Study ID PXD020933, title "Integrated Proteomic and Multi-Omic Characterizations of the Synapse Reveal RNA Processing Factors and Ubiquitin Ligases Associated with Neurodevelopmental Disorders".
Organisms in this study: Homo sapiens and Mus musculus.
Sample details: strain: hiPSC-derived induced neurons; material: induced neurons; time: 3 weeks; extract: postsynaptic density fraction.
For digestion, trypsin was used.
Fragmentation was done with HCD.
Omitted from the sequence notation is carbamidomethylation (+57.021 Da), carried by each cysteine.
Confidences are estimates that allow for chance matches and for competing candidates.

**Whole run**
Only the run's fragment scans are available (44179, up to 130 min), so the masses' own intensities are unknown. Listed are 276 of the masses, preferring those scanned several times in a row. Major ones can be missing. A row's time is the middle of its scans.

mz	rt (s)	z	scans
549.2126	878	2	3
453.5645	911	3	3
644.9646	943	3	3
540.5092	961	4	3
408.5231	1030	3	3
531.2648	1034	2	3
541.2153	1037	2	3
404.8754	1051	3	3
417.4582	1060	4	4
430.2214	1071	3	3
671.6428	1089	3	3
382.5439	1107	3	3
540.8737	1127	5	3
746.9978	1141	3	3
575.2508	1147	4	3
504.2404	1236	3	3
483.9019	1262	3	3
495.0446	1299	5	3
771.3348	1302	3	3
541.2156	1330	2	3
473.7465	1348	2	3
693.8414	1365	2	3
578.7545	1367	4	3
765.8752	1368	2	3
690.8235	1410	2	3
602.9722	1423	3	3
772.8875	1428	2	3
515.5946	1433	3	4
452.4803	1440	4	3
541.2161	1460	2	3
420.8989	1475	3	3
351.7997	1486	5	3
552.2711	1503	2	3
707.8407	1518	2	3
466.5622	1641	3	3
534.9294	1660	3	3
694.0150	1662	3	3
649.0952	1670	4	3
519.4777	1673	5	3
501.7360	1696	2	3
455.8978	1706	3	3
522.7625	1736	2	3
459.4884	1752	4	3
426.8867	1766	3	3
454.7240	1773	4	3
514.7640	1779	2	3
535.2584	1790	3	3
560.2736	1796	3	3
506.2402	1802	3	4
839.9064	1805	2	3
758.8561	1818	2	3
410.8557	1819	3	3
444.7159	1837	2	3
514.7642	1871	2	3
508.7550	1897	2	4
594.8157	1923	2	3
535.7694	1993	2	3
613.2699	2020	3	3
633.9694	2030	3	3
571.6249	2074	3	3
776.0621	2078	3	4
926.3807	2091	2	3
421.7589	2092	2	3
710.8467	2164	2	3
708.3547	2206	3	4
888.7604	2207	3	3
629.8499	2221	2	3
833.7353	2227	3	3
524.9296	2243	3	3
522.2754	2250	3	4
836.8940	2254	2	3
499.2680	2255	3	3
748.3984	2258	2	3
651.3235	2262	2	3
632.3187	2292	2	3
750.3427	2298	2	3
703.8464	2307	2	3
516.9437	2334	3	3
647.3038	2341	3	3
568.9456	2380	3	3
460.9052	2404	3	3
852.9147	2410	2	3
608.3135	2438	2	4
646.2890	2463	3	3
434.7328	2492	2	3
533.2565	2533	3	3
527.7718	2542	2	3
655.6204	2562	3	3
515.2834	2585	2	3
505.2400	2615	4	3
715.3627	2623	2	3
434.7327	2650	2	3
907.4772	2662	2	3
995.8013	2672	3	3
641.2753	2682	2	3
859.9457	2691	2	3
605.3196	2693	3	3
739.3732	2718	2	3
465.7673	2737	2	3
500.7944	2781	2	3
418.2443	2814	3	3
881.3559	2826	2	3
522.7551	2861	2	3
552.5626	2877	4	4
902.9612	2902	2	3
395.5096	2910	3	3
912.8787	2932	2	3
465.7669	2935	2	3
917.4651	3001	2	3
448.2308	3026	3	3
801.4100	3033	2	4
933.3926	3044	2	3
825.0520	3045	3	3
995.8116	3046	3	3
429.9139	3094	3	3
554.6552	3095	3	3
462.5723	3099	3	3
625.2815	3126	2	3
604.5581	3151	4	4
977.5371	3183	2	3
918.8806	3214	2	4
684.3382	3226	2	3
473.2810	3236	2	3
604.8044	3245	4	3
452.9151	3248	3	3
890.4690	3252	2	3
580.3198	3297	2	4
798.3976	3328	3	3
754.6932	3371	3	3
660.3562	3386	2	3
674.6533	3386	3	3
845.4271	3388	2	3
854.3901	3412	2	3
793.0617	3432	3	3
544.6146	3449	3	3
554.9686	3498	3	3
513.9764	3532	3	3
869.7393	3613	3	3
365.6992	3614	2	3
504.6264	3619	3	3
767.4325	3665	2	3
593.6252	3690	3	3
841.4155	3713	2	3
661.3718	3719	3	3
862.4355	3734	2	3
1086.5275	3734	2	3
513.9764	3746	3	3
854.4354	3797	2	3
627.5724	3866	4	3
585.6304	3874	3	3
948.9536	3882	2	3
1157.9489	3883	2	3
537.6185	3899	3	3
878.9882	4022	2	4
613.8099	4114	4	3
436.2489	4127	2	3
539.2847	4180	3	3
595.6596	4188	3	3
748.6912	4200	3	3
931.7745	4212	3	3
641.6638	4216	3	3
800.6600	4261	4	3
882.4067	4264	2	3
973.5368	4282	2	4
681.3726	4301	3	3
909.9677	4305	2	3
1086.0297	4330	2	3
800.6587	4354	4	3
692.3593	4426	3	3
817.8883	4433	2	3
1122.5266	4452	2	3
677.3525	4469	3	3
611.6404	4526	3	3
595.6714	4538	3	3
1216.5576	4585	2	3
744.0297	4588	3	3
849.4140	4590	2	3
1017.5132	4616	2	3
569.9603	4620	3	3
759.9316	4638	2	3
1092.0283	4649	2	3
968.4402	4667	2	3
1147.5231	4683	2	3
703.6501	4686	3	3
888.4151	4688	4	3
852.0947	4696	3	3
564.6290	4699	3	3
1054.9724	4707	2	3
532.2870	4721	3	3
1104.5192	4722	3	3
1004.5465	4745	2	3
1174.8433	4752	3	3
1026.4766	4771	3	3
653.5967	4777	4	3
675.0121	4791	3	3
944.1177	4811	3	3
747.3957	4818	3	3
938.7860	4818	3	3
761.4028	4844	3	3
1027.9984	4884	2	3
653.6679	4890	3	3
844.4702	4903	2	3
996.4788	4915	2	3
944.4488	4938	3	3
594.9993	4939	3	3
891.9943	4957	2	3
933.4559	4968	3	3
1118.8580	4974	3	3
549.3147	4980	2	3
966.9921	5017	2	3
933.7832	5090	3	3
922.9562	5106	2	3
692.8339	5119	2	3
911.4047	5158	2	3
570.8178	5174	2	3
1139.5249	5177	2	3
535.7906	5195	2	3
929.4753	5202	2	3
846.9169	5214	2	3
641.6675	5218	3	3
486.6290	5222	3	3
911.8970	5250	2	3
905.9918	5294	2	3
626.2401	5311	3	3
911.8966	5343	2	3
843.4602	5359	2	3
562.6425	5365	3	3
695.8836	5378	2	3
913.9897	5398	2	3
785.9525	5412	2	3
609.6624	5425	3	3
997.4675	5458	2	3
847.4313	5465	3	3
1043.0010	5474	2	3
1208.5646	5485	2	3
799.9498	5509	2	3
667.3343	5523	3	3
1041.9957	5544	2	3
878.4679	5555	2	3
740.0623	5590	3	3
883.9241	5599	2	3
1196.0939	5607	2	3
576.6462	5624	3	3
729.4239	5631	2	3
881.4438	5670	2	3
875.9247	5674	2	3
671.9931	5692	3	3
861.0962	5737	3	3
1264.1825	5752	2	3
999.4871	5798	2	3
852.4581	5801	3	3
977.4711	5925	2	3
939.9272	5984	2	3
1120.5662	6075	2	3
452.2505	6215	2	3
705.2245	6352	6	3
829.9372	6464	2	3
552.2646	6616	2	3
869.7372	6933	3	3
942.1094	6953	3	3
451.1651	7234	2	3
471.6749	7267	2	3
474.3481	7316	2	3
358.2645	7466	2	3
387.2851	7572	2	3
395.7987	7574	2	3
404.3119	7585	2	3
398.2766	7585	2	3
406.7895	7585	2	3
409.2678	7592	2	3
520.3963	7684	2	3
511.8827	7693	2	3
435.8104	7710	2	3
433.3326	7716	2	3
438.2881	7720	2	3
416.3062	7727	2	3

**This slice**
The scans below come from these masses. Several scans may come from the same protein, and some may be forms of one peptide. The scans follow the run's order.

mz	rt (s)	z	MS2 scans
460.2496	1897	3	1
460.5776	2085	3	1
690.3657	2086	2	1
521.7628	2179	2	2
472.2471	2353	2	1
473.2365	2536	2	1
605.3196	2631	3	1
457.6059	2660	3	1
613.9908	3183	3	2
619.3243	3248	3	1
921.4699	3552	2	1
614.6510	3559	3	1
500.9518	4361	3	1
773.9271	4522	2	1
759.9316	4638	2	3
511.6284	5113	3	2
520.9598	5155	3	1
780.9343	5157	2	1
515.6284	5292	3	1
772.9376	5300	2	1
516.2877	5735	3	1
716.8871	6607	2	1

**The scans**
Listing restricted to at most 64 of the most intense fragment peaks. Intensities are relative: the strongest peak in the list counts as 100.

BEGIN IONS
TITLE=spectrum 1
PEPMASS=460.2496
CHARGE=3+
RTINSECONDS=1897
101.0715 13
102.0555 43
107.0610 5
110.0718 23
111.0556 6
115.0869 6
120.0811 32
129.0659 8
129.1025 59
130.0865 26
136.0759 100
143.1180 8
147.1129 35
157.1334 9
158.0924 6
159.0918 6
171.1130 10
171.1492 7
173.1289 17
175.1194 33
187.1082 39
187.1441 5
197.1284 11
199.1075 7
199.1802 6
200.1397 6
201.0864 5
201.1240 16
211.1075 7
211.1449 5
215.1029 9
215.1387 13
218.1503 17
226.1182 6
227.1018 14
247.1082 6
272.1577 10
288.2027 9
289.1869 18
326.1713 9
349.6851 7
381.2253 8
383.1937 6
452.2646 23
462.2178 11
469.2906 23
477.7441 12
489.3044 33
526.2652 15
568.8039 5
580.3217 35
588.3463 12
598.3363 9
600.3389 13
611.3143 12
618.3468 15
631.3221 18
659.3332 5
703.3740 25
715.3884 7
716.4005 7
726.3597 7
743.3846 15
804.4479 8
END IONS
Peak identities:
y1 +K	147.1129
y2 +A	218.1503
y3 +A	289.1869
y5 +SL	489.3044
y6 +E	618.3468
y10++	568.8039
b5	598.3363
y1-H2O	129.1025
y1-NH3	130.0865
y2-H2O	200.1397
y2-NH3	201.1240
y3-NH3	272.1577
y6-H2O	600.3389
b3-H2O	381.2253
b4-H2O	452.2646
b5-H2O	580.3217
b6-H2O	743.3846
a1	102.0555
a2	215.1387
int. IRAQ	469.2906
immonium Q	101.0715
immonium Y	136.0759
Putative peptide: EIRAQYESLAAK [0.99]
Protein: Alpha-internexin (INA, Q16352)

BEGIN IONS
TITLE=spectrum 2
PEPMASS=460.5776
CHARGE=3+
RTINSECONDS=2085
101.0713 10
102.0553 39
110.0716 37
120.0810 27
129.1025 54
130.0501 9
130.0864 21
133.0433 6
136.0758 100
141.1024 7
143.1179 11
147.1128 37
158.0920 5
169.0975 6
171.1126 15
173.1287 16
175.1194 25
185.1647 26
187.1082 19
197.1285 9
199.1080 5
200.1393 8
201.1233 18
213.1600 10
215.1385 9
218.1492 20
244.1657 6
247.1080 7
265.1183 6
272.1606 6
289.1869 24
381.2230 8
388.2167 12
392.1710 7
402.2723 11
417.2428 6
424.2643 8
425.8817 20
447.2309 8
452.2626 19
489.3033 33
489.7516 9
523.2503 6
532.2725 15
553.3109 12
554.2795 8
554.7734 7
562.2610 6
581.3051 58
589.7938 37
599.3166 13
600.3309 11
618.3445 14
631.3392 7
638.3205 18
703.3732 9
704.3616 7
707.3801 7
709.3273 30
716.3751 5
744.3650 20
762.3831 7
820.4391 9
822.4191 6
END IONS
Relative to scan 1, this peptide measures about 0.98 Da heavier. Shared peaks include scan 1's y1, y2, y3, y5 and y6. Moved by the same mass: scan 1's b5 to 599.3166.
Peak identities:
y1 +K	147.1128
y2 +A	218.1492
y3 +A	289.1869
y4 +L	402.2723
y5 +S	489.3033
y6 +E	618.3445
b5	599.3166
b6 +Y	762.3831
y1-H2O	129.1025
y1-NH3	130.0864
y2-H2O	200.1393
y2-NH3	201.1233
y3-NH3	272.1606
y6-H2O	600.3309
b3-H2O	381.2230
b4-H2O	452.2626
b5-H2O	581.3051
b6-H2O	744.3650
a1	102.0553
a2	215.1385
immonium Y	136.0758
Putative peptide: EIRAQ[Deamidated]YESLAAK [0.99]
Protein: Alpha-internexin (INA, Q16352)

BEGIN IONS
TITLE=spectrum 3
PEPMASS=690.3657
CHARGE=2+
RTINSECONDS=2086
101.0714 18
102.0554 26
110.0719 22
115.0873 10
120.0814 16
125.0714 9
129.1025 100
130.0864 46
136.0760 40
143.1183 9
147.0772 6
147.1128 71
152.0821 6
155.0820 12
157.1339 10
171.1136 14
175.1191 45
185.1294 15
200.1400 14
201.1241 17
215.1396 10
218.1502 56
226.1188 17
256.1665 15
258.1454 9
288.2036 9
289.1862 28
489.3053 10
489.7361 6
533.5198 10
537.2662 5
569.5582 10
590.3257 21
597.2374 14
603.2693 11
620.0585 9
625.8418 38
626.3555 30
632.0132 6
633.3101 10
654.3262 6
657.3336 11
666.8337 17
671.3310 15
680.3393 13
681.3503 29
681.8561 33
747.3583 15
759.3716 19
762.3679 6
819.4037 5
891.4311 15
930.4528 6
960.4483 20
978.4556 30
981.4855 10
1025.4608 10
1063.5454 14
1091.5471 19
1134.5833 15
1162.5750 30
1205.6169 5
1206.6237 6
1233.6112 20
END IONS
Same neutral mass as scan 2, at another charge and at about the same time. Recurring here: scan 2's b6, y1, y2, y3 and y5.
Peak identities:
y1 +K	147.1128
y2 +A	218.1502
y3 +A	289.1862
y5 +SL	489.3053
y9	981.4855
y11++ +IR	625.8418
b6	762.3679
b7 +E	891.4311
b8 +S	978.4556
b8++	489.7361
b9 +L	1091.5471
b10 +A	1162.5750
b11 +A	1233.6112
y1-H2O	129.1025
y1-NH3	130.0864
y2-H2O	200.1400
y2-NH3	201.1241
b8-H2O	960.4483
b9-H2O++	537.2662
a1	102.0554
a2	215.1396
a9	1063.5454
a10	1134.5833
a11	1205.6169
prec-H2O++	681.3503
prec-NH3++	681.8561
int. LA-CO	157.1339
int. LA	185.1294
int. LAA	256.1665
immonium Y	136.0760
a11 isotope	1206.6237
Putative peptide: EIRAQ[Deamidated]YESLAAK [0.95]
Protein: Alpha-internexin (INA, Q16352)

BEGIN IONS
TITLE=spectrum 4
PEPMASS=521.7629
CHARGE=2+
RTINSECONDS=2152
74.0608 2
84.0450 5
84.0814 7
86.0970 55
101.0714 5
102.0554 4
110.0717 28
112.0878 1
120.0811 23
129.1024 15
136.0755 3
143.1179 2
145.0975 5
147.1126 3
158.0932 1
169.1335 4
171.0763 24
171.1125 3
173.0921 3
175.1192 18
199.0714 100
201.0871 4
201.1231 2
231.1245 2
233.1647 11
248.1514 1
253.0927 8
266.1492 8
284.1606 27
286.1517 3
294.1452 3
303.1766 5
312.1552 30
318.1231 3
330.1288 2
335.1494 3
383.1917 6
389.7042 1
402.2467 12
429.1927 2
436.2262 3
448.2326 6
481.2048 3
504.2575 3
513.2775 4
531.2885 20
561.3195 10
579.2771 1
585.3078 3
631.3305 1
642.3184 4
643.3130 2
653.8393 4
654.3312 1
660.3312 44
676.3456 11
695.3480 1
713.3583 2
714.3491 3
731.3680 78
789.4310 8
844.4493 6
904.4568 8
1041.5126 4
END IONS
Peak identities:
y1 +R	175.1192
y2 +Q	303.1766
y3 +V	402.2467
y4 +E	531.2885
y4++	266.1492
y5 +E	660.3312
y6 +A	731.3680
y7 +L	844.4493
b2 +[Delta:H(2)C(2)]-DG	199.0714
b3 +L	312.1552
b4 +A	383.1917
y1-NH3	158.0932
y2-NH3	286.1517
y4-H2O	513.2775
y5-H2O	642.3184
y6-H2O	713.3583
y6-NH3	714.3491
b3-H2O	294.1452
a2	171.0763
a3	284.1606
int. GL-CO	143.1179
int. GL	171.1125
int. AE-CO	173.0921
int. AE	201.0871
int. AEE	330.1288
immonium E-H2O	84.0450
immonium L/I	86.0970
immonium Q	101.0714
immonium E	102.0554
immonium R-NH3	112.0878
Putative peptide: [Delta:H(2)C(2)]-DGLAEEVQR [0.85]
Protein: Alpha-internexin (INA, Q16352)

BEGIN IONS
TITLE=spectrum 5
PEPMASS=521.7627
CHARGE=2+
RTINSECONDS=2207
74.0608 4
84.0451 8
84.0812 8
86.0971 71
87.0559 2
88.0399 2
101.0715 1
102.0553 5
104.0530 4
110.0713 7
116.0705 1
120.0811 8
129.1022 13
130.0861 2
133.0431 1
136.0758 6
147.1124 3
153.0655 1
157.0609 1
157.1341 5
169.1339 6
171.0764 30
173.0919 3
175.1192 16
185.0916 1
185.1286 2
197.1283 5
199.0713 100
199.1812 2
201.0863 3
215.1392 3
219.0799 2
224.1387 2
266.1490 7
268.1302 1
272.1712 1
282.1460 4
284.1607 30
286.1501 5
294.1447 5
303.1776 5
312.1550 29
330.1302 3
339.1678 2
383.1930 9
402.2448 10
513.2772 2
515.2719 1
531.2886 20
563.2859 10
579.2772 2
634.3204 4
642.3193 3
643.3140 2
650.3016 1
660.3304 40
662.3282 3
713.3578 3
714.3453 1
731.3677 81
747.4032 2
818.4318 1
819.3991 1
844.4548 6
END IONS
Same precursor as scan 4. Shared peaks include scan 4's y1, y2, y3, y4, y4++, y5, y6 and y7.
Peak identities:
y1 +R	175.1192
y2 +Q	303.1776
y3 +V	402.2448
y4 +E	531.2886
y4++	266.1490
y5 +E	660.3304
y6 +A	731.3677
y7 +L	844.4548
b2 +[Delta:H(2)C(2)]-DG	199.0713
b3 +L	312.1550
b4 +A	383.1930
y2-NH3	286.1501
y4-H2O	513.2772
y5-H2O	642.3193
y6-H2O	713.3578
y6-NH3	714.3453
b3-H2O	294.1447
a2	171.0764
a3	284.1607
int. LA-CO	157.1341
int. AE-CO	173.0919
int. LA	185.1286
int. AE	201.0863
int. AEE	330.1302
immonium E-H2O	84.0451
immonium L/I	86.0971
immonium D	88.0399
immonium Q	101.0715
immonium E	102.0553
Putative peptide: [Delta:H(2)C(2)]-DGLAEEVQR [0.85]
Protein: Alpha-internexin (INA, Q16352)

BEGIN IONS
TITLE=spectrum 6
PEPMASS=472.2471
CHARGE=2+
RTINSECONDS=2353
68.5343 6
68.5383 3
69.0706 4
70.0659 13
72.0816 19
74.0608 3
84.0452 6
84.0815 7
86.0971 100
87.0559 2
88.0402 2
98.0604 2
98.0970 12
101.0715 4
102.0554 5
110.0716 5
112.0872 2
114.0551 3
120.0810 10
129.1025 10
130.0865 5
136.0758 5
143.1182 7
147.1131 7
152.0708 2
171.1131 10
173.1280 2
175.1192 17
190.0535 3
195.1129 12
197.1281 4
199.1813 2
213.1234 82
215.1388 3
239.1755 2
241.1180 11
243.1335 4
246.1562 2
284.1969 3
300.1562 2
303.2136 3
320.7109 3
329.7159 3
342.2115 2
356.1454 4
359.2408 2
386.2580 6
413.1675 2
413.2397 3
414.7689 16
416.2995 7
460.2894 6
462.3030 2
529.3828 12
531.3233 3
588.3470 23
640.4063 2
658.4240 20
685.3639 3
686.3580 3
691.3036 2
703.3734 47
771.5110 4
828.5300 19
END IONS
Peak identities:
y1 +R	175.1192
y2 +A	246.1562
y3 +L	359.2408
y4 +T	460.2894
y5 +A	531.3233
y6 +G	588.3470
y7 +D	703.3734
b2 +[Delta:H(2)C(2)]-DV	241.1180
b3 +D	356.1454
b4 +G	413.1675
y3-NH3	342.2115
y7-H2O	685.3639
a1	114.0551
a2	213.1234
int. TL-H2O	197.1281
int. TL	215.1388
immonium V	72.0816
immonium T	74.0608
immonium L/I	86.0971
immonium D	88.0402
immonium R-NH3	112.0872
Putative peptide: [Delta:H(2)C(2)]-DVDGATLAR [0.80]
Protein: Alpha-internexin (INA, Q16352), if the peptide is right

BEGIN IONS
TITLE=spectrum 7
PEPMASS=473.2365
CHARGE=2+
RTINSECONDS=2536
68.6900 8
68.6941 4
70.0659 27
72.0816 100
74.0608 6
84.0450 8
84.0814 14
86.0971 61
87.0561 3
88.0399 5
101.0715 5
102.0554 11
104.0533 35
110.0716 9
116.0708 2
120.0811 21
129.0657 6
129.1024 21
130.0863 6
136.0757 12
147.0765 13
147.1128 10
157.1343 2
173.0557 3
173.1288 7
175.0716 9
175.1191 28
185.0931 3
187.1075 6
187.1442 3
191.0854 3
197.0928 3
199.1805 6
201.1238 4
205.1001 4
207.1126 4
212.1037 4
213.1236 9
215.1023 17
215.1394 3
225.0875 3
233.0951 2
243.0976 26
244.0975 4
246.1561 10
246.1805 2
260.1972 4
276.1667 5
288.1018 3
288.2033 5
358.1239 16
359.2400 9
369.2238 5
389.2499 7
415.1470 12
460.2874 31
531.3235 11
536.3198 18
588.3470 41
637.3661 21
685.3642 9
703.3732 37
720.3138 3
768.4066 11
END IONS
Peak identities:
y1 +R	175.1191
y2 +A	246.1561
y3 +L	359.2400
y4 +T	460.2874
y5 +A	531.3235
y6 +G	588.3470
y7 +D	703.3732
b2 +[Formyl]-DV	243.0976
b3 +D	358.1239
b4 +G	415.1470
y7-H2O	685.3642
b2-H2O	225.0875
a2	215.1023
int. GA-CO	101.0715
int. GA	129.0657
int. DG	173.0557
int. TL-CO	187.1442
int. TL	215.1394
immonium V	72.0816
immonium T	74.0608
immonium L/I	86.0971
immonium D	88.0399
Putative peptide: [Formyl]-DVDGATLAR [0.80]
Protein: Alpha-internexin (INA, Q16352), if the peptide is right

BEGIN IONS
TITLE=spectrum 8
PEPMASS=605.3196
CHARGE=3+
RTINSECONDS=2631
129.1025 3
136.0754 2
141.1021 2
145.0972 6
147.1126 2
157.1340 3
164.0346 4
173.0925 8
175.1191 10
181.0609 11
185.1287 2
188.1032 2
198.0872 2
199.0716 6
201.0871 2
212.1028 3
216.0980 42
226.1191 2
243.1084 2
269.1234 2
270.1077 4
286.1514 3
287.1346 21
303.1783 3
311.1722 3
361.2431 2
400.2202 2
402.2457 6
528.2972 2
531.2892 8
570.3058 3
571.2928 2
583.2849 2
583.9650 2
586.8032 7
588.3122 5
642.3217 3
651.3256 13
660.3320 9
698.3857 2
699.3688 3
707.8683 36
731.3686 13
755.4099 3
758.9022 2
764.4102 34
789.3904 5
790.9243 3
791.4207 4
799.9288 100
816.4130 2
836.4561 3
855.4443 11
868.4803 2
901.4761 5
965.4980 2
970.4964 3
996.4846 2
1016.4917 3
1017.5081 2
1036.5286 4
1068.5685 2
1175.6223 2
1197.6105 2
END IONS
Relative to scan 4, this peptide measures about 771.43 Da heavier. Recurring here: that scan's y1, y2, y3, y4, y5 and y6. Shifted by that mass: that scan's b2 to 970.4964 (b9 here).
Peak identities:
y1 +R	175.1191
y2 +Q	303.1783
y3 +V	402.2457
y4 +E	531.2892
y5 +E	660.3320
y6 +A	731.3686
y8 +GL	901.4761
y9 +D	1016.4917
y10++ +R	586.8032
y11++ +E	651.3256
y12++ +L	707.8683
y13++ +L	764.4102
y14++ +A	799.9288
b2 +SQ	216.0980
b3 +A	287.1346
b4 +L	400.2202
b9	970.4964
y2-NH3	286.1514
y13-H2O++	755.4099
y14-H2O++	790.9243
y14-NH3++	791.4207
y15-NH3++	855.4443
b2-H2O	198.0872
b2-NH3	199.0716
b3-H2O	269.1234
b3-NH3	270.1077
a2	188.1032
int. AL-CO	157.1340
int. AE-CO	173.0925
int. AL	185.1287
int. AE	201.0871
Putative peptide: SQALLERDGLAEEVQR [0.99]
Protein: Alpha-internexin (INA, Q16352)

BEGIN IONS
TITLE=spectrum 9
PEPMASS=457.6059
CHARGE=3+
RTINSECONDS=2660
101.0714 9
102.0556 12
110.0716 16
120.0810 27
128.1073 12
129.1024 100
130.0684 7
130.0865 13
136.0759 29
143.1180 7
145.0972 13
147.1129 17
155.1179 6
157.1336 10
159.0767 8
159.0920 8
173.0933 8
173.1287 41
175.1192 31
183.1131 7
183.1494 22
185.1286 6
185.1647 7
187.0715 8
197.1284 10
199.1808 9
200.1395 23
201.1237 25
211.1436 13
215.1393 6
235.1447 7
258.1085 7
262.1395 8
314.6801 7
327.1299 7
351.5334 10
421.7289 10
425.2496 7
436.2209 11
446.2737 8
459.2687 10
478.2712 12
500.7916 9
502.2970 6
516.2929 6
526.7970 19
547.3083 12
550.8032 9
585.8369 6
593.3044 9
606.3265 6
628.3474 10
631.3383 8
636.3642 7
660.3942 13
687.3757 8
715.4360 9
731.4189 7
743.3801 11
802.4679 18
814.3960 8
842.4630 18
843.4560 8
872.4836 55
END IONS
Peak identities:
y1 +R	175.1192
y4 +SAL	446.2737
y6 +LT	660.3942
y8 +PD	872.4836
y9++ +K	500.7916
y11++ +VA	585.8369
y12++ +T	636.3642
b2 +VT	201.1237
b2-H2O	183.1131
a2	173.1287
Putative peptide: VTVAKPDLTSALR [0.99]
Protein: Alpha-internexin (INA, Q16352)

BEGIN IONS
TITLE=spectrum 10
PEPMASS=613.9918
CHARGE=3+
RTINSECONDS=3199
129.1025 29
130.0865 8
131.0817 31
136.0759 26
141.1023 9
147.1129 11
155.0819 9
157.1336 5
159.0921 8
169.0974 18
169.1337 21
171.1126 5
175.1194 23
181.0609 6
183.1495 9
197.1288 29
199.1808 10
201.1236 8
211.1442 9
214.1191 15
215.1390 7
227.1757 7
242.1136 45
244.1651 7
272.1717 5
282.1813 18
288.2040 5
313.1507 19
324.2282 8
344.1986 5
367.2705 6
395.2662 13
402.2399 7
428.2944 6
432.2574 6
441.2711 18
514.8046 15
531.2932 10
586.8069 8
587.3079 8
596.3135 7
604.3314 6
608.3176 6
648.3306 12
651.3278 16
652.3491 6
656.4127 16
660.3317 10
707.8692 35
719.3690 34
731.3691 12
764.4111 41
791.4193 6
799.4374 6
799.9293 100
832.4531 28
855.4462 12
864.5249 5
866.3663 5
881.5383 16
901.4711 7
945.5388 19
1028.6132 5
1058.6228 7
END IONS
Relative to scan 8, the neutral mass is about 26.02 Da heavier. The peaks in common include that scan's y5, y6, y8, y10++, y11++, y12++, y13++ and y14++. Shifted by that mass: scan 8's b2 to 242.1136, b3 to 313.1507.
Peak identities:
y1 +R	175.1194
y4 +EVQ	531.2932
y5 +E	660.3317
y6 +A	731.3691
y8 +GL	901.4711
y10++ +RD	586.8069
y11++ +E	651.3278
y12++ +L	707.8692
y13++ +L	764.4111
y14++ +A	799.9293
b2 +[Delta:H(2)C(2)]-SQ	242.1136
b3 +A	313.1507
y14-NH3++	791.4193
y15-NH3++	855.4462
a2	214.1191
prec-NH3+++	608.3176
y10++ isotope	587.3079
Putative peptide: [Delta:H(2)C(2)]-SQALLERDGLAEEVQR [0.75]
Protein: Alpha-internexin (INA, Q16352), if the peptide is right

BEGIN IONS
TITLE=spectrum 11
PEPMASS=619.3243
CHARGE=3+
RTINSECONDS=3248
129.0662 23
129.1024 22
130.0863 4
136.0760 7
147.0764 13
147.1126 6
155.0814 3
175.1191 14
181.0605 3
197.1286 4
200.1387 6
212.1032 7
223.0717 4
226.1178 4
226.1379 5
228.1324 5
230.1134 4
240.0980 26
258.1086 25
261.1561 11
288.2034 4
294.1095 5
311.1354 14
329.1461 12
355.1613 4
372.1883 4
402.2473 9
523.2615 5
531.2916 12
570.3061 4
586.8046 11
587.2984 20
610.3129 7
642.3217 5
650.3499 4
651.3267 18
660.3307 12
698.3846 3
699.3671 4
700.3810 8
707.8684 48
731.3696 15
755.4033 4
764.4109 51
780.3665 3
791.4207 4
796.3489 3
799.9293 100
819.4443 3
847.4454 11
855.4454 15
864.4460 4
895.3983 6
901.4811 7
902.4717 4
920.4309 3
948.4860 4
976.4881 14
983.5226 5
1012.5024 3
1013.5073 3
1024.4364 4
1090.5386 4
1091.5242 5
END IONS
Compared with scan 8, the neutral mass is about 42.01 Da heavier. The peaks in common include that scan's y5, y6, y8, y10++, y11++, y12++, y13++ and y14++. Moved by the same mass: scan 8's b2 to 258.1086, b3 to 329.1461, b9 to 1012.5024.
Peak identities:
y1 +R	175.1191
y3 +VQ	402.2473
y4 +E	531.2916
y5 +E	660.3307
y6 +A	731.3696
y8 +GL	901.4811
y10++ +RD	586.8046
y11++ +E	651.3267
y12++ +L	707.8684
y13++ +L	764.4109
y14++ +A	799.9293
b2 +[Acetyl]-SQ	258.1086
b3 +A	329.1461
b9	1012.5024
y5-H2O	642.3217
y13-H2O++	755.4033
y14-NH3++	791.4207
y15-NH3++	855.4454
b2-H2O	240.0980
b3-H2O	311.1354
a2	230.1134
int. VQ-CO	200.1387
int. VQ	228.1324
b9 isotope	1013.5073
Putative peptide: [Acetyl]-SQALLERDGLAEEVQR [0.85]
Protein: Alpha-internexin (INA, Q16352)

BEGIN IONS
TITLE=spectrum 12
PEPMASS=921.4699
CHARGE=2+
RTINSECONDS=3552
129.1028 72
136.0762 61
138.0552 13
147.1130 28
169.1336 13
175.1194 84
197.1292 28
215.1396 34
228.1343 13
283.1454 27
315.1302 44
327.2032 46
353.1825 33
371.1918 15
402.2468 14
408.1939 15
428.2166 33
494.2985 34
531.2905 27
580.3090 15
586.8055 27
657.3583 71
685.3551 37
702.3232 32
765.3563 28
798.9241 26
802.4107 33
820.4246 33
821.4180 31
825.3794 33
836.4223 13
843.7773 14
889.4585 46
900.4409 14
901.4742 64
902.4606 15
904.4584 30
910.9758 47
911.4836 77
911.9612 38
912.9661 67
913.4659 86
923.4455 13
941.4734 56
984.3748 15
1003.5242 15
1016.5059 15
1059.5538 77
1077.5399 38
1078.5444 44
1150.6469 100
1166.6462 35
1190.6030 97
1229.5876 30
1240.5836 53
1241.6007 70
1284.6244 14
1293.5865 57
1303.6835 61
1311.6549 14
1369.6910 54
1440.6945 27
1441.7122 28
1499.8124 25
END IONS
Peak identities:
y1 +R	175.1194
y3 +VQ	402.2468
y4 +E	531.2905
y8	901.4742
y9 +D	1016.5059
y10++ +R	586.8055
b3 +S[Formyl]QA	315.1302
b4 +L	428.2166
b8	941.4734
b12	1311.6549
b13 +E	1440.6945
y11-NH3	1284.6244
prec-NH3++	912.9661
int. GLAE	371.1918
prec-NH3++ isotope	913.4659
Putative peptide: S[Formyl]QALLERDGLAEEVQR [0.45]; else [Formyl]-SQALLERDGLAEEVQR [0.40]
Protein: Alpha-internexin (INA, Q16352)

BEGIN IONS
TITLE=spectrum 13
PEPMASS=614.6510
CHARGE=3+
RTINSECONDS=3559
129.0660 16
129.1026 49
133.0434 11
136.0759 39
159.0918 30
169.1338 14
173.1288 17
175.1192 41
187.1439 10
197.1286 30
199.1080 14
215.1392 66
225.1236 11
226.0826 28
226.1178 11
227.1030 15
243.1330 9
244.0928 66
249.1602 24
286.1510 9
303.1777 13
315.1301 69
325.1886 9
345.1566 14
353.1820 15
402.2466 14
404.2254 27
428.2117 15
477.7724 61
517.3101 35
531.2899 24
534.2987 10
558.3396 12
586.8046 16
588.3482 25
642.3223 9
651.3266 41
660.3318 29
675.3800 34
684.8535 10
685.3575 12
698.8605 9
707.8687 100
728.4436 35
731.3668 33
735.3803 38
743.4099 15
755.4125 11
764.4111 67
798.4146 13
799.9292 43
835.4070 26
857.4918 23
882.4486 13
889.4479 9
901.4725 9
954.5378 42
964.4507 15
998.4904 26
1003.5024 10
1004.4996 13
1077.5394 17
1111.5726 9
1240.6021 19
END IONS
Relative to scan 8, the neutral mass is about 27.99 Da heavier. Recurring here: scan 8's y5, y6, y8, y10++, y11++, y12++, y13++ and y14++. Moved by the same mass: scan 8's b2 to 244.0928, b3 to 315.1301, b4 to 428.2117, b9 to 998.4904.
Peak identities:
y1 +R	175.1192
y2 +Q	303.1777
y3 +V	402.2466
y4 +E	531.2899
y5 +E	660.3318
y6 +A	731.3668
y8 +GL	901.4725
y10++ +RD	586.8046
y11++ +E	651.3266
y12++ +L	707.8687
y13++ +L	764.4111
y14++ +A	799.9292
b2 +[Formyl]-SQ	244.0928
b3 +A	315.1301
b4 +L	428.2117
b9	998.4904
b10 +L	1111.5726
y2-NH3	286.1510
y5-H2O	642.3223
y12-H2O++	698.8605
y13-H2O++	755.4125
b2-H2O	226.0826
int. LE-CO	215.1392
int. LE-H2O	225.1236
int. LE	243.1330
Putative peptide: [Formyl]-SQALLERDGLAEEVQR [0.80]; else S[Formyl]QALLERDGLAEEVQR [0.10]
Protein: Alpha-internexin (INA, Q16352)

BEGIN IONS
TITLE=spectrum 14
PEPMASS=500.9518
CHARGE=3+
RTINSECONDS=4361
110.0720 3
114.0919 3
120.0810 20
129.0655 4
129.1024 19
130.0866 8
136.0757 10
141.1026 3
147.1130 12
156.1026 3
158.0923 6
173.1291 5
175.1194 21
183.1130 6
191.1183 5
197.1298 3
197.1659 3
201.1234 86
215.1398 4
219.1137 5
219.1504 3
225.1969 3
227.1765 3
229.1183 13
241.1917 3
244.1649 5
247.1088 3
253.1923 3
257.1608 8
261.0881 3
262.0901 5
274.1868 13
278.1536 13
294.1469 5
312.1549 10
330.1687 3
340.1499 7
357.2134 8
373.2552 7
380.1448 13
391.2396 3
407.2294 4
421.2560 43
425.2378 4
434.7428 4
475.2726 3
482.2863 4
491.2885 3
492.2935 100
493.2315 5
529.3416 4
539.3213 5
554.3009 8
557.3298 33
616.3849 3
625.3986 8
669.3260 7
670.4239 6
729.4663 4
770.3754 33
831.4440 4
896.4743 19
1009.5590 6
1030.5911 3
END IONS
Peak identities:
y1 +R	175.1194
y2 +V	274.1868
y3 +F	421.2560
y4 +A	492.2935
y7 +D[Dehydrated]EL	831.4440
b3 +KVE	357.2134
b5 +SL	557.3298
b8 +LD[Dehydrated]E	896.4743
b9 +L	1009.5590
y1-NH3	158.0923
y2-NH3	257.1608
b5-H2O	539.3213
int. SL-CO	173.1291
int. SL-H2O	183.1130
int. AF-CO	191.1183
int. SL	201.1234
int. AF	219.1137
int. LL	227.1765
int. VE	229.1183
int. ESL-H2O	312.1549
int. ESL	330.1687
int. LD[Dehydrated]E	340.1499
immonium F	120.0810
Putative peptide: KVESLLD[Dehydrated]ELAFVR [0.60]; else KVESLLDE[Dehydrated]LAFVR [0.30]
Protein: Alpha-internexin (INA, Q16352)

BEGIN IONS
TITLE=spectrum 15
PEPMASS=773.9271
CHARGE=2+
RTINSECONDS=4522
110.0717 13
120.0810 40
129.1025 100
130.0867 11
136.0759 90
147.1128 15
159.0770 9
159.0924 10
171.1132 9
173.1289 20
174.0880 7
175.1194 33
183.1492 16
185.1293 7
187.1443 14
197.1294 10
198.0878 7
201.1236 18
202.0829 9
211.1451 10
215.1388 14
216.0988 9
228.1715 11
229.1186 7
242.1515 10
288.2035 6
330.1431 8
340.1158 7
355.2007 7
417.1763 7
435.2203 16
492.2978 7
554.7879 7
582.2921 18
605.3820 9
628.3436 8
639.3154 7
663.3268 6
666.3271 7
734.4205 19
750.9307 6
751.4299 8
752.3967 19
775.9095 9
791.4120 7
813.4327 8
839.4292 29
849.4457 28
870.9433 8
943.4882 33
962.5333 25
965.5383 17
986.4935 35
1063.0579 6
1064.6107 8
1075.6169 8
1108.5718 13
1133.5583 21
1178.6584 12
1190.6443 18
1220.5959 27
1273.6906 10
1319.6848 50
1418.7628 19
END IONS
Peak identities:
y1 +R	175.1194
y4 +AFV	492.2978
y5 +L	605.3820
y6 +E	734.4205
y7 +D	849.4457
y8 +L	962.5333
y9 +L	1075.6169
y10 +S[Formyl]	1190.6443
y11 +E	1319.6848
y12 +V	1418.7628
b2 +KV	228.1715
b7	813.4327
b2-NH3	211.1451
immonium F	120.0810
Putative peptide: KVES[Formyl]LLDELAFVR [0.90]
Protein: Alpha-internexin (INA, Q16352)

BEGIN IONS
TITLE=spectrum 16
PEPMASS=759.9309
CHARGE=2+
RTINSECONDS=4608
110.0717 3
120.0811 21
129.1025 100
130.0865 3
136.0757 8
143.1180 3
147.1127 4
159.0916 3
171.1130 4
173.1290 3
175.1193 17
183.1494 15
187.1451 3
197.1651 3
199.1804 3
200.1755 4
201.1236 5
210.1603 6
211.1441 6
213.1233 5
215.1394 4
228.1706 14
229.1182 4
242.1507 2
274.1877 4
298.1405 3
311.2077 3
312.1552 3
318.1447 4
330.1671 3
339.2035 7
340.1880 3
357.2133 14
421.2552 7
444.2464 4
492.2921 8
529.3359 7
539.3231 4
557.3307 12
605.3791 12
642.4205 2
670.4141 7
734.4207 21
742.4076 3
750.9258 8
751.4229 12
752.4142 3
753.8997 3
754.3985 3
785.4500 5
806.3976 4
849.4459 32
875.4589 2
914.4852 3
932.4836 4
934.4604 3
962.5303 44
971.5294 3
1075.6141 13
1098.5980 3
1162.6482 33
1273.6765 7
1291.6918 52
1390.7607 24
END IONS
Against scan 15, this peptide measures about 27.99 Da lighter. The peaks in common include scan 15's b2, y1, y4, y5, y6, y7, y8 and y9. Shifted by that mass: scan 15's y10 to 1162.6482, y11 to 1291.6918, y12 to 1390.7607.
Peak identities:
y1 +R	175.1193
y2 +V	274.1877
y3 +F	421.2552
y4 +A	492.2921
y5 +L	605.3791
y6 +E	734.4207
y7 +D	849.4459
y8 +L	962.5303
y9 +L	1075.6141
y10 +S	1162.6482
y11 +E	1291.6918
y12 +V	1390.7607
b2 +KV	228.1706
b3 +E	357.2133
b4 +S	444.2464
b5 +L	557.3307
b6 +L	670.4141
b8 +DE	914.4852
b10 +LA	1098.5980
y11-H2O	1273.6765
b2-H2O	210.1603
b2-NH3	211.1441
b3-H2O	339.2035
b3-NH3	340.1880
b5-H2O	539.3231
a2	200.1755
a5	529.3359
a6	642.4205
prec-H2O++	750.9258
prec-NH3++	751.4229
int. SL-CO	173.1290
int. SL	201.1236
int. VE	229.1182
int. ESL-H2O	312.1552
int. ESL	330.1671
immonium F	120.0811
Putative peptide: KVESLLDELAFVR [0.99]
Protein: Alpha-internexin (INA, Q16352)

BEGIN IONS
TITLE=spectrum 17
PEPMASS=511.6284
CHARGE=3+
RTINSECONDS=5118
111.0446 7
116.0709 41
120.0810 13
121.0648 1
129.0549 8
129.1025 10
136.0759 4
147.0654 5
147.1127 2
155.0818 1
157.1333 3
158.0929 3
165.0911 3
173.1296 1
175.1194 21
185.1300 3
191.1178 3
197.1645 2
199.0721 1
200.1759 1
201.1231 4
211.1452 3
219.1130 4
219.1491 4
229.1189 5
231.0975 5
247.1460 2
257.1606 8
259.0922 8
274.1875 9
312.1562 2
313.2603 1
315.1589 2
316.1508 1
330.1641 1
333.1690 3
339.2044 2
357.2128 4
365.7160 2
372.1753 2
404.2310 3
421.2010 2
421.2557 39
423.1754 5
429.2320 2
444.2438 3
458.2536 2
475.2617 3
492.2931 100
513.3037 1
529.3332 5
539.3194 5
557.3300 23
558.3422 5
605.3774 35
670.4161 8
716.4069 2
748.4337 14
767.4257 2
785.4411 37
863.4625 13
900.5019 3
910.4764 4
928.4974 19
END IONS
Relative to scan 16, this peptide measures about 14.02 Da heavier. Shared peaks include scan 16's b4, b5, b6, y1, y2, y3, y4 and y5. Moved by the same mass: scan 16's b8 to 928.4974, y6 to 748.4337, y7 to 863.4625.
Peak identities:
y1 +R	175.1194
y2 +V	274.1875
y3 +F	421.2557
y4 +A	492.2931
y5 +L	605.3774
y6 +E[Methyl]	748.4337
y7 +D	863.4625
b3 +KVE	357.2128
b4 +S	444.2438
b5 +L	557.3300
b6 +L	670.4161
b7 +D	785.4411
b8 +E[Methyl]	928.4974
y1-NH3	158.0929
y2-NH3	257.1606
y3-NH3	404.2310
y4-NH3	475.2617
y6-H2O++	365.7160
b2-NH3	211.1452
b3-H2O	339.2044
b5-H2O	539.3194
b7-H2O	767.4257
a2	200.1759
a5	529.3332
a8	900.5019
int. LA-CO	157.1333
int. SL-CO	173.1296
int. LA	185.1300
int. AF-CO	191.1178
int. SL	201.1231
int. AF	219.1130
int. FV-CO	219.1491
int. VE	229.1189
int. DE[Methyl]-CO	231.0975
int. FV	247.1460
int. DE[Methyl]	259.0922
int. ESL-H2O	312.1562
int. VES	316.1508
int. ESL	330.1641
int. LDE[Methyl]	372.1753
int. VESL	429.2320
immonium F	120.0810
Putative peptide: KVESLLDE[Methyl]LAFVR [0.90]
Protein: Alpha-internexin (INA, Q16352)

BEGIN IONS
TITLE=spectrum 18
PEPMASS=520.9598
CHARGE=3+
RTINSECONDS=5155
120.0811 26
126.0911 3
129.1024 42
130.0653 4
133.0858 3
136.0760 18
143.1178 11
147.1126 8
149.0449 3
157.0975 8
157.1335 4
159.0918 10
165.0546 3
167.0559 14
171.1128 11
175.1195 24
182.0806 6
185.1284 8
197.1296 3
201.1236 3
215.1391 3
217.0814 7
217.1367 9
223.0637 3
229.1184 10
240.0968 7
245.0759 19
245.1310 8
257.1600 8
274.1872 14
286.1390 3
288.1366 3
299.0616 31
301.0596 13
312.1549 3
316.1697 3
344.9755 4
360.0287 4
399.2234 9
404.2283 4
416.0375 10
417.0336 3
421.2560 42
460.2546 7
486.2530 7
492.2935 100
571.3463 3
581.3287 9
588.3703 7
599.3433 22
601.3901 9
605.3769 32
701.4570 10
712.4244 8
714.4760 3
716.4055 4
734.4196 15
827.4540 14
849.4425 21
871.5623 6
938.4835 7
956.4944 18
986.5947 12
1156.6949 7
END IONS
Relative to scan 16, the neutral mass is about 42.01 Da heavier. The peaks in common include that scan's y1, y2, y3, y4, y5, y6 and y7. Moved by the same mass: that scan's b3 to 399.2234, b4 to 486.2530, b5 to 599.3433, b6 to 712.4244, b8 to 956.4944.
Peak identities:
y1 +R	175.1195
y2 +V	274.1872
y3 +F	421.2560
y4 +A	492.2935
y5 +L	605.3769
y6 +E	734.4196
y7 +D	849.4425
b1 +[Acetyl]-K	171.1128
b3 +VE	399.2234
b4 +S	486.2530
b5 +L	599.3433
b6 +L	712.4244
b7 +D	827.4540
b8 +E	956.4944
y2-NH3	257.1600
y3-NH3	404.2283
y6-H2O	716.4055
b5-H2O	581.3287
b8-H2O	938.4835
a1	143.1178
a5	571.3463
int. LA-CO	157.1335
int. LA	185.1284
int. SL	201.1236
int. ES	217.0814
int. VE	229.1184
int. DE	245.0759
immonium F	120.0811
Putative peptide: [Acetyl]-KVESLLDELAFVR [0.70]
Protein: Alpha-internexin (INA, Q16352), if the peptide is right

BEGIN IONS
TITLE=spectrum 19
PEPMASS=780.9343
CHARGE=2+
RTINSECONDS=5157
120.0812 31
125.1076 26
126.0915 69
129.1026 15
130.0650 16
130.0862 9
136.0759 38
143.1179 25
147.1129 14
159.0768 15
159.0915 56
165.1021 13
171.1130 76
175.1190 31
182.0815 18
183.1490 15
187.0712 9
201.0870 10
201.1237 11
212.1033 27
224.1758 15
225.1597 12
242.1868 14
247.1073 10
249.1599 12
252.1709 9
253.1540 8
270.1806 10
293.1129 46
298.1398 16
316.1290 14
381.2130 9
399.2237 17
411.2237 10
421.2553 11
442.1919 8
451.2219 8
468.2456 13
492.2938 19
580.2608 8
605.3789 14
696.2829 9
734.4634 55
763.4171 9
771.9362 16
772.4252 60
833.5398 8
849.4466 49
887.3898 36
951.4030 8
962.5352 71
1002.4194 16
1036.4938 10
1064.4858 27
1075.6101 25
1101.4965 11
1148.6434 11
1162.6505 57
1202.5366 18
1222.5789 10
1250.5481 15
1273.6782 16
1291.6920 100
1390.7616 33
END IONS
Compared with scan 16, the neutral mass is about 42.01 Da heavier. The peaks in common include that scan's y4, y5, y7, y8, y9, y10, y11 and y12. Shifted by that mass: scan 16's b2 to 270.1806, b3 to 399.2237.
Peak identities:
y1 +R	175.1190
y3 +FV	421.2553
y4 +A	492.2938
y5 +L	605.3789
y7 +DE	849.4466
y8 +L	962.5352
y9 +L	1075.6101
y10 +S	1162.6505
y11 +E	1291.6920
y12 +V	1390.7616
b1 +[Acetyl]-K	171.1130
b2 +V	270.1806
b3 +E	399.2237
y11-H2O	1273.6782
b2-H2O	252.1709
b2-NH3	253.1540
b3-H2O	381.2130
b4-H2O	468.2456
a1	143.1179
a2	242.1868
prec-H2O++	771.9362
prec-NH3++	772.4252
int. SL	201.1237
immonium F	120.0812
Putative peptide: [Acetyl]-KVESLLDELAFVR [0.90]
Protein: Alpha-internexin (INA, Q16352)

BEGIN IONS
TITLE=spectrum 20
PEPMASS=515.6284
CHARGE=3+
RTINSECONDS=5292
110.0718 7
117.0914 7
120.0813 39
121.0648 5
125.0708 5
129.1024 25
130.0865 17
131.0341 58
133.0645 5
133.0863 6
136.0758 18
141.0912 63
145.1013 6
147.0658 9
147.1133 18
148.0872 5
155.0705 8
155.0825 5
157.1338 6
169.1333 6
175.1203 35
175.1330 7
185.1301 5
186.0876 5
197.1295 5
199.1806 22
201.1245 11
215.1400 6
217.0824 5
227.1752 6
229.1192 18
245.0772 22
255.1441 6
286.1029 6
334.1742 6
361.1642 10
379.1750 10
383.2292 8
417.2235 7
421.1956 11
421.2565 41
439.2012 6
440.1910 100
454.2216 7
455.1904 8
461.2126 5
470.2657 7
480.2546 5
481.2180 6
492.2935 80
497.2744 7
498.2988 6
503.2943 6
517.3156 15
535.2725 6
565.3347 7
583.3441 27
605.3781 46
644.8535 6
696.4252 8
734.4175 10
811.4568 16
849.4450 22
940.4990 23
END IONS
Peak identities: no assignments
Putative peptide: no reliable match

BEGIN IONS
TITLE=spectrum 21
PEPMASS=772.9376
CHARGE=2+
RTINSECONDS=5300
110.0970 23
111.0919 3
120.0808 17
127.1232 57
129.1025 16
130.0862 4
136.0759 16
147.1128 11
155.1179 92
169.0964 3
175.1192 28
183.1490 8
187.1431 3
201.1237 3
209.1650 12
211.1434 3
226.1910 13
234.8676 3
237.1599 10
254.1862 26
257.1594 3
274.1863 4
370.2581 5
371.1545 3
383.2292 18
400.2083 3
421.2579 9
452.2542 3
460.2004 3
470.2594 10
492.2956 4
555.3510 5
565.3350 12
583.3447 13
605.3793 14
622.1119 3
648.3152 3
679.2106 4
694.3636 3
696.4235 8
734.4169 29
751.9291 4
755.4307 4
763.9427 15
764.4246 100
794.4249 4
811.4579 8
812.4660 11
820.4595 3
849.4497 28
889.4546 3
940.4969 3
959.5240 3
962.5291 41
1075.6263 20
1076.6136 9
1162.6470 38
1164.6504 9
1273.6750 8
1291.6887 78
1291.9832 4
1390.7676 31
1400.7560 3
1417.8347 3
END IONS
Compared with scan 16, the neutral mass is about 26.01 Da heavier. The peaks in common include scan 16's y5, y6, y7, y8, y9, y10, y11 and y12. Moved by the same mass: that scan's b2 to 254.1862, b3 to 383.2292, b4 to 470.2594, b5 to 583.3447, b6 to 696.4235.
Peak identities:
y1 +R	175.1192
y2 +V	274.1863
y3 +F	421.2579
y4 +A	492.2956
y5 +L	605.3793
y6 +E	734.4169
y7 +D	849.4497
y8 +L	962.5291
y9 +L	1075.6263
y10 +S	1162.6470
y11 +E	1291.6887
y12 +V	1390.7676
b1 +[Delta:H(2)C(2)]-K	155.1179
b2 +V	254.1862
b3 +E	383.2292
b4 +S	470.2594
b5 +L	583.3447
b6 +L	696.4235
b7 +D	811.4579
b8 +E	940.4969
y2-NH3	257.1594
y11-H2O	1273.6750
b2-NH3	237.1599
b4-H2O	452.2542
b5-H2O	565.3350
b7-NH3	794.4249
a1	127.1232
a2	226.1910
a5	555.3510
prec-H2O++	763.9427
prec-NH3++	764.4246
int. SL	201.1237
immonium F	120.0808
Putative peptide: [Delta:H(2)C(2)]-KVESLLDELAFVR [0.85]
Protein: Alpha-internexin (INA, Q16352)

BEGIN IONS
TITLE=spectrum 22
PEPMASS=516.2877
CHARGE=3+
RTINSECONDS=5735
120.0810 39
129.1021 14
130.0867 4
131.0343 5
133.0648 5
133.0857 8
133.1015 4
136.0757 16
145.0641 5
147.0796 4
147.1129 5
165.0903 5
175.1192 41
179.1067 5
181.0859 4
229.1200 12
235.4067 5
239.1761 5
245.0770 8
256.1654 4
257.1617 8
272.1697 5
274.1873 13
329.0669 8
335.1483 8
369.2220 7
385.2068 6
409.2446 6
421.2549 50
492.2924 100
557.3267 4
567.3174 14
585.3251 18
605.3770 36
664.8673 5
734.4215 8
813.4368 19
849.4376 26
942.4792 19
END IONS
Same neutral mass as scan 15, in a different charge state, but 20 min later. A modification may sit on another residue here, which would move the fragments between the two sites. Recurring here: that scan's b7, y1, y4, y5, y6 and y7.
Peak identities:
y1 +R	175.1192
y2 +V	274.1873
y3 +F	421.2549
y4 +A	492.2924
y5 +L	605.3770
y6 +E	734.4215
y7 +D	849.4376
b2 +[Formyl]-KV	256.1654
b3 +E	385.2068
b5 +SL	585.3251
b7 +LD	813.4368
b8 +E	942.4792
y2-NH3	257.1617
b5-H2O	567.3174
a1	129.1021
a5	557.3267
int. VE	229.1200
int. DE	245.0770
immonium F	120.0810
Putative peptide: [Formyl]-KVESLLDELAFVR [0.60]; else KVES[Formyl]LLDELAFVR [0.05]
Protein: Alpha-internexin (INA, Q16352), if the peptide is right

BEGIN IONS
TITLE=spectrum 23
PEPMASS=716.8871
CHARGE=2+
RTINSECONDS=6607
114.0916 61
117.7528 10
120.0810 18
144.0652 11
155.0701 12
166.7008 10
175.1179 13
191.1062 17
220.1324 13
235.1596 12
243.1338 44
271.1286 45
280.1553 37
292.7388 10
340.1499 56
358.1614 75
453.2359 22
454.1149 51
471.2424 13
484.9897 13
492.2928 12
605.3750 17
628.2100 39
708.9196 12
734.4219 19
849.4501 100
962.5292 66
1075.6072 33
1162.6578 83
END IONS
Against scan 19, the neutral mass is about 128.09 Da lighter. Recurring here: that scan's y1, y4, y5, y7, y8, y9 and y10. Shifted by that mass: that scan's b3 to 271.1286 (b2 here).
Peak identities:
y1 +R	175.1179
y4 +AFV	492.2928
y5 +L	605.3750
y6 +E	734.4219
y7 +D	849.4501
y8 +L	962.5292
y9 +L	1075.6072
y10 +S	1162.6578
b2 +[Acetyl]-VE	271.1286
b3 +S	358.1614
b4 +L	471.2424
b3-H2O	340.1499
b4-H2O	453.2359
a1	114.0916
a2	243.1338
immonium F	120.0810
Putative peptide: [Acetyl]-VESLLDELAFVR [0.85]
Protein: Alpha-internexin (INA, Q16352)

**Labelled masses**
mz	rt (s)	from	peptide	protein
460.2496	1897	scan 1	EIRAQYESLAAK	INA
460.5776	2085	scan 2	EIRAQ[Deamidated]YESLAAK	INA
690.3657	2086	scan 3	EIRAQ[Deamidated]YESLAAK	INA
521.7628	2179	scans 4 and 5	[Delta:H(2)C(2)]-DGLAEEVQR	INA
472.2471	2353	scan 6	[Delta:H(2)C(2)]-DVDGATLAR (uncertain)	INA, if the peptide is right
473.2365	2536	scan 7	[Formyl]-DVDGATLAR (uncertain)	INA, if the peptide is right
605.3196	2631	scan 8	SQALLERDGLAEEVQR	INA
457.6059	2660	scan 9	VTVAKPDLTSALR	INA
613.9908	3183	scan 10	[Delta:H(2)C(2)]-SQALLERDGLAEEVQR (uncertain)	INA, if the peptide is right
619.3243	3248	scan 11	[Acetyl]-SQALLERDGLAEEVQR	INA
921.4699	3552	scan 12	S[Formyl]QALLERDGLAEEVQR (site uncertain)	INA
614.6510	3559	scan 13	[Formyl]-SQALLERDGLAEEVQR (site uncertain)	INA
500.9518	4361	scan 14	KVESLLD[Dehydrated]ELAFVR (site uncertain)	INA
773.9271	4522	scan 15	KVES[Formyl]LLDELAFVR	INA
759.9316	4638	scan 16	KVESLLDELAFVR	INA
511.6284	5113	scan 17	KVESLLDE[Methyl]LAFVR	INA
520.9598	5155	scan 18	[Acetyl]-KVESLLDELAFVR (uncertain)	INA, if the peptide is right
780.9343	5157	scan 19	[Acetyl]-KVESLLDELAFVR	INA
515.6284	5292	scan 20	unknown	-
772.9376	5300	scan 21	[Delta:H(2)C(2)]-KVESLLDELAFVR	INA
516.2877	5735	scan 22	[Formyl]-KVESLLDELAFVR (uncertain)	INA, if the peptide is right
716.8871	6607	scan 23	[Acetyl]-VESLLDELAFVR	INA

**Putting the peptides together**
- Scans 1, 2, 3, 4, 5, 8, 9, 11, 12, 13, 14, 15, 16, 17, 19, 21 and 23: 6 peptides of Alpha-internexin (INA, Q16352). These scans cover residues 162-177, 216-228 and 254-278 of its 499 residues. Scans 6, 7, 10, 18 and 22 may belong here too.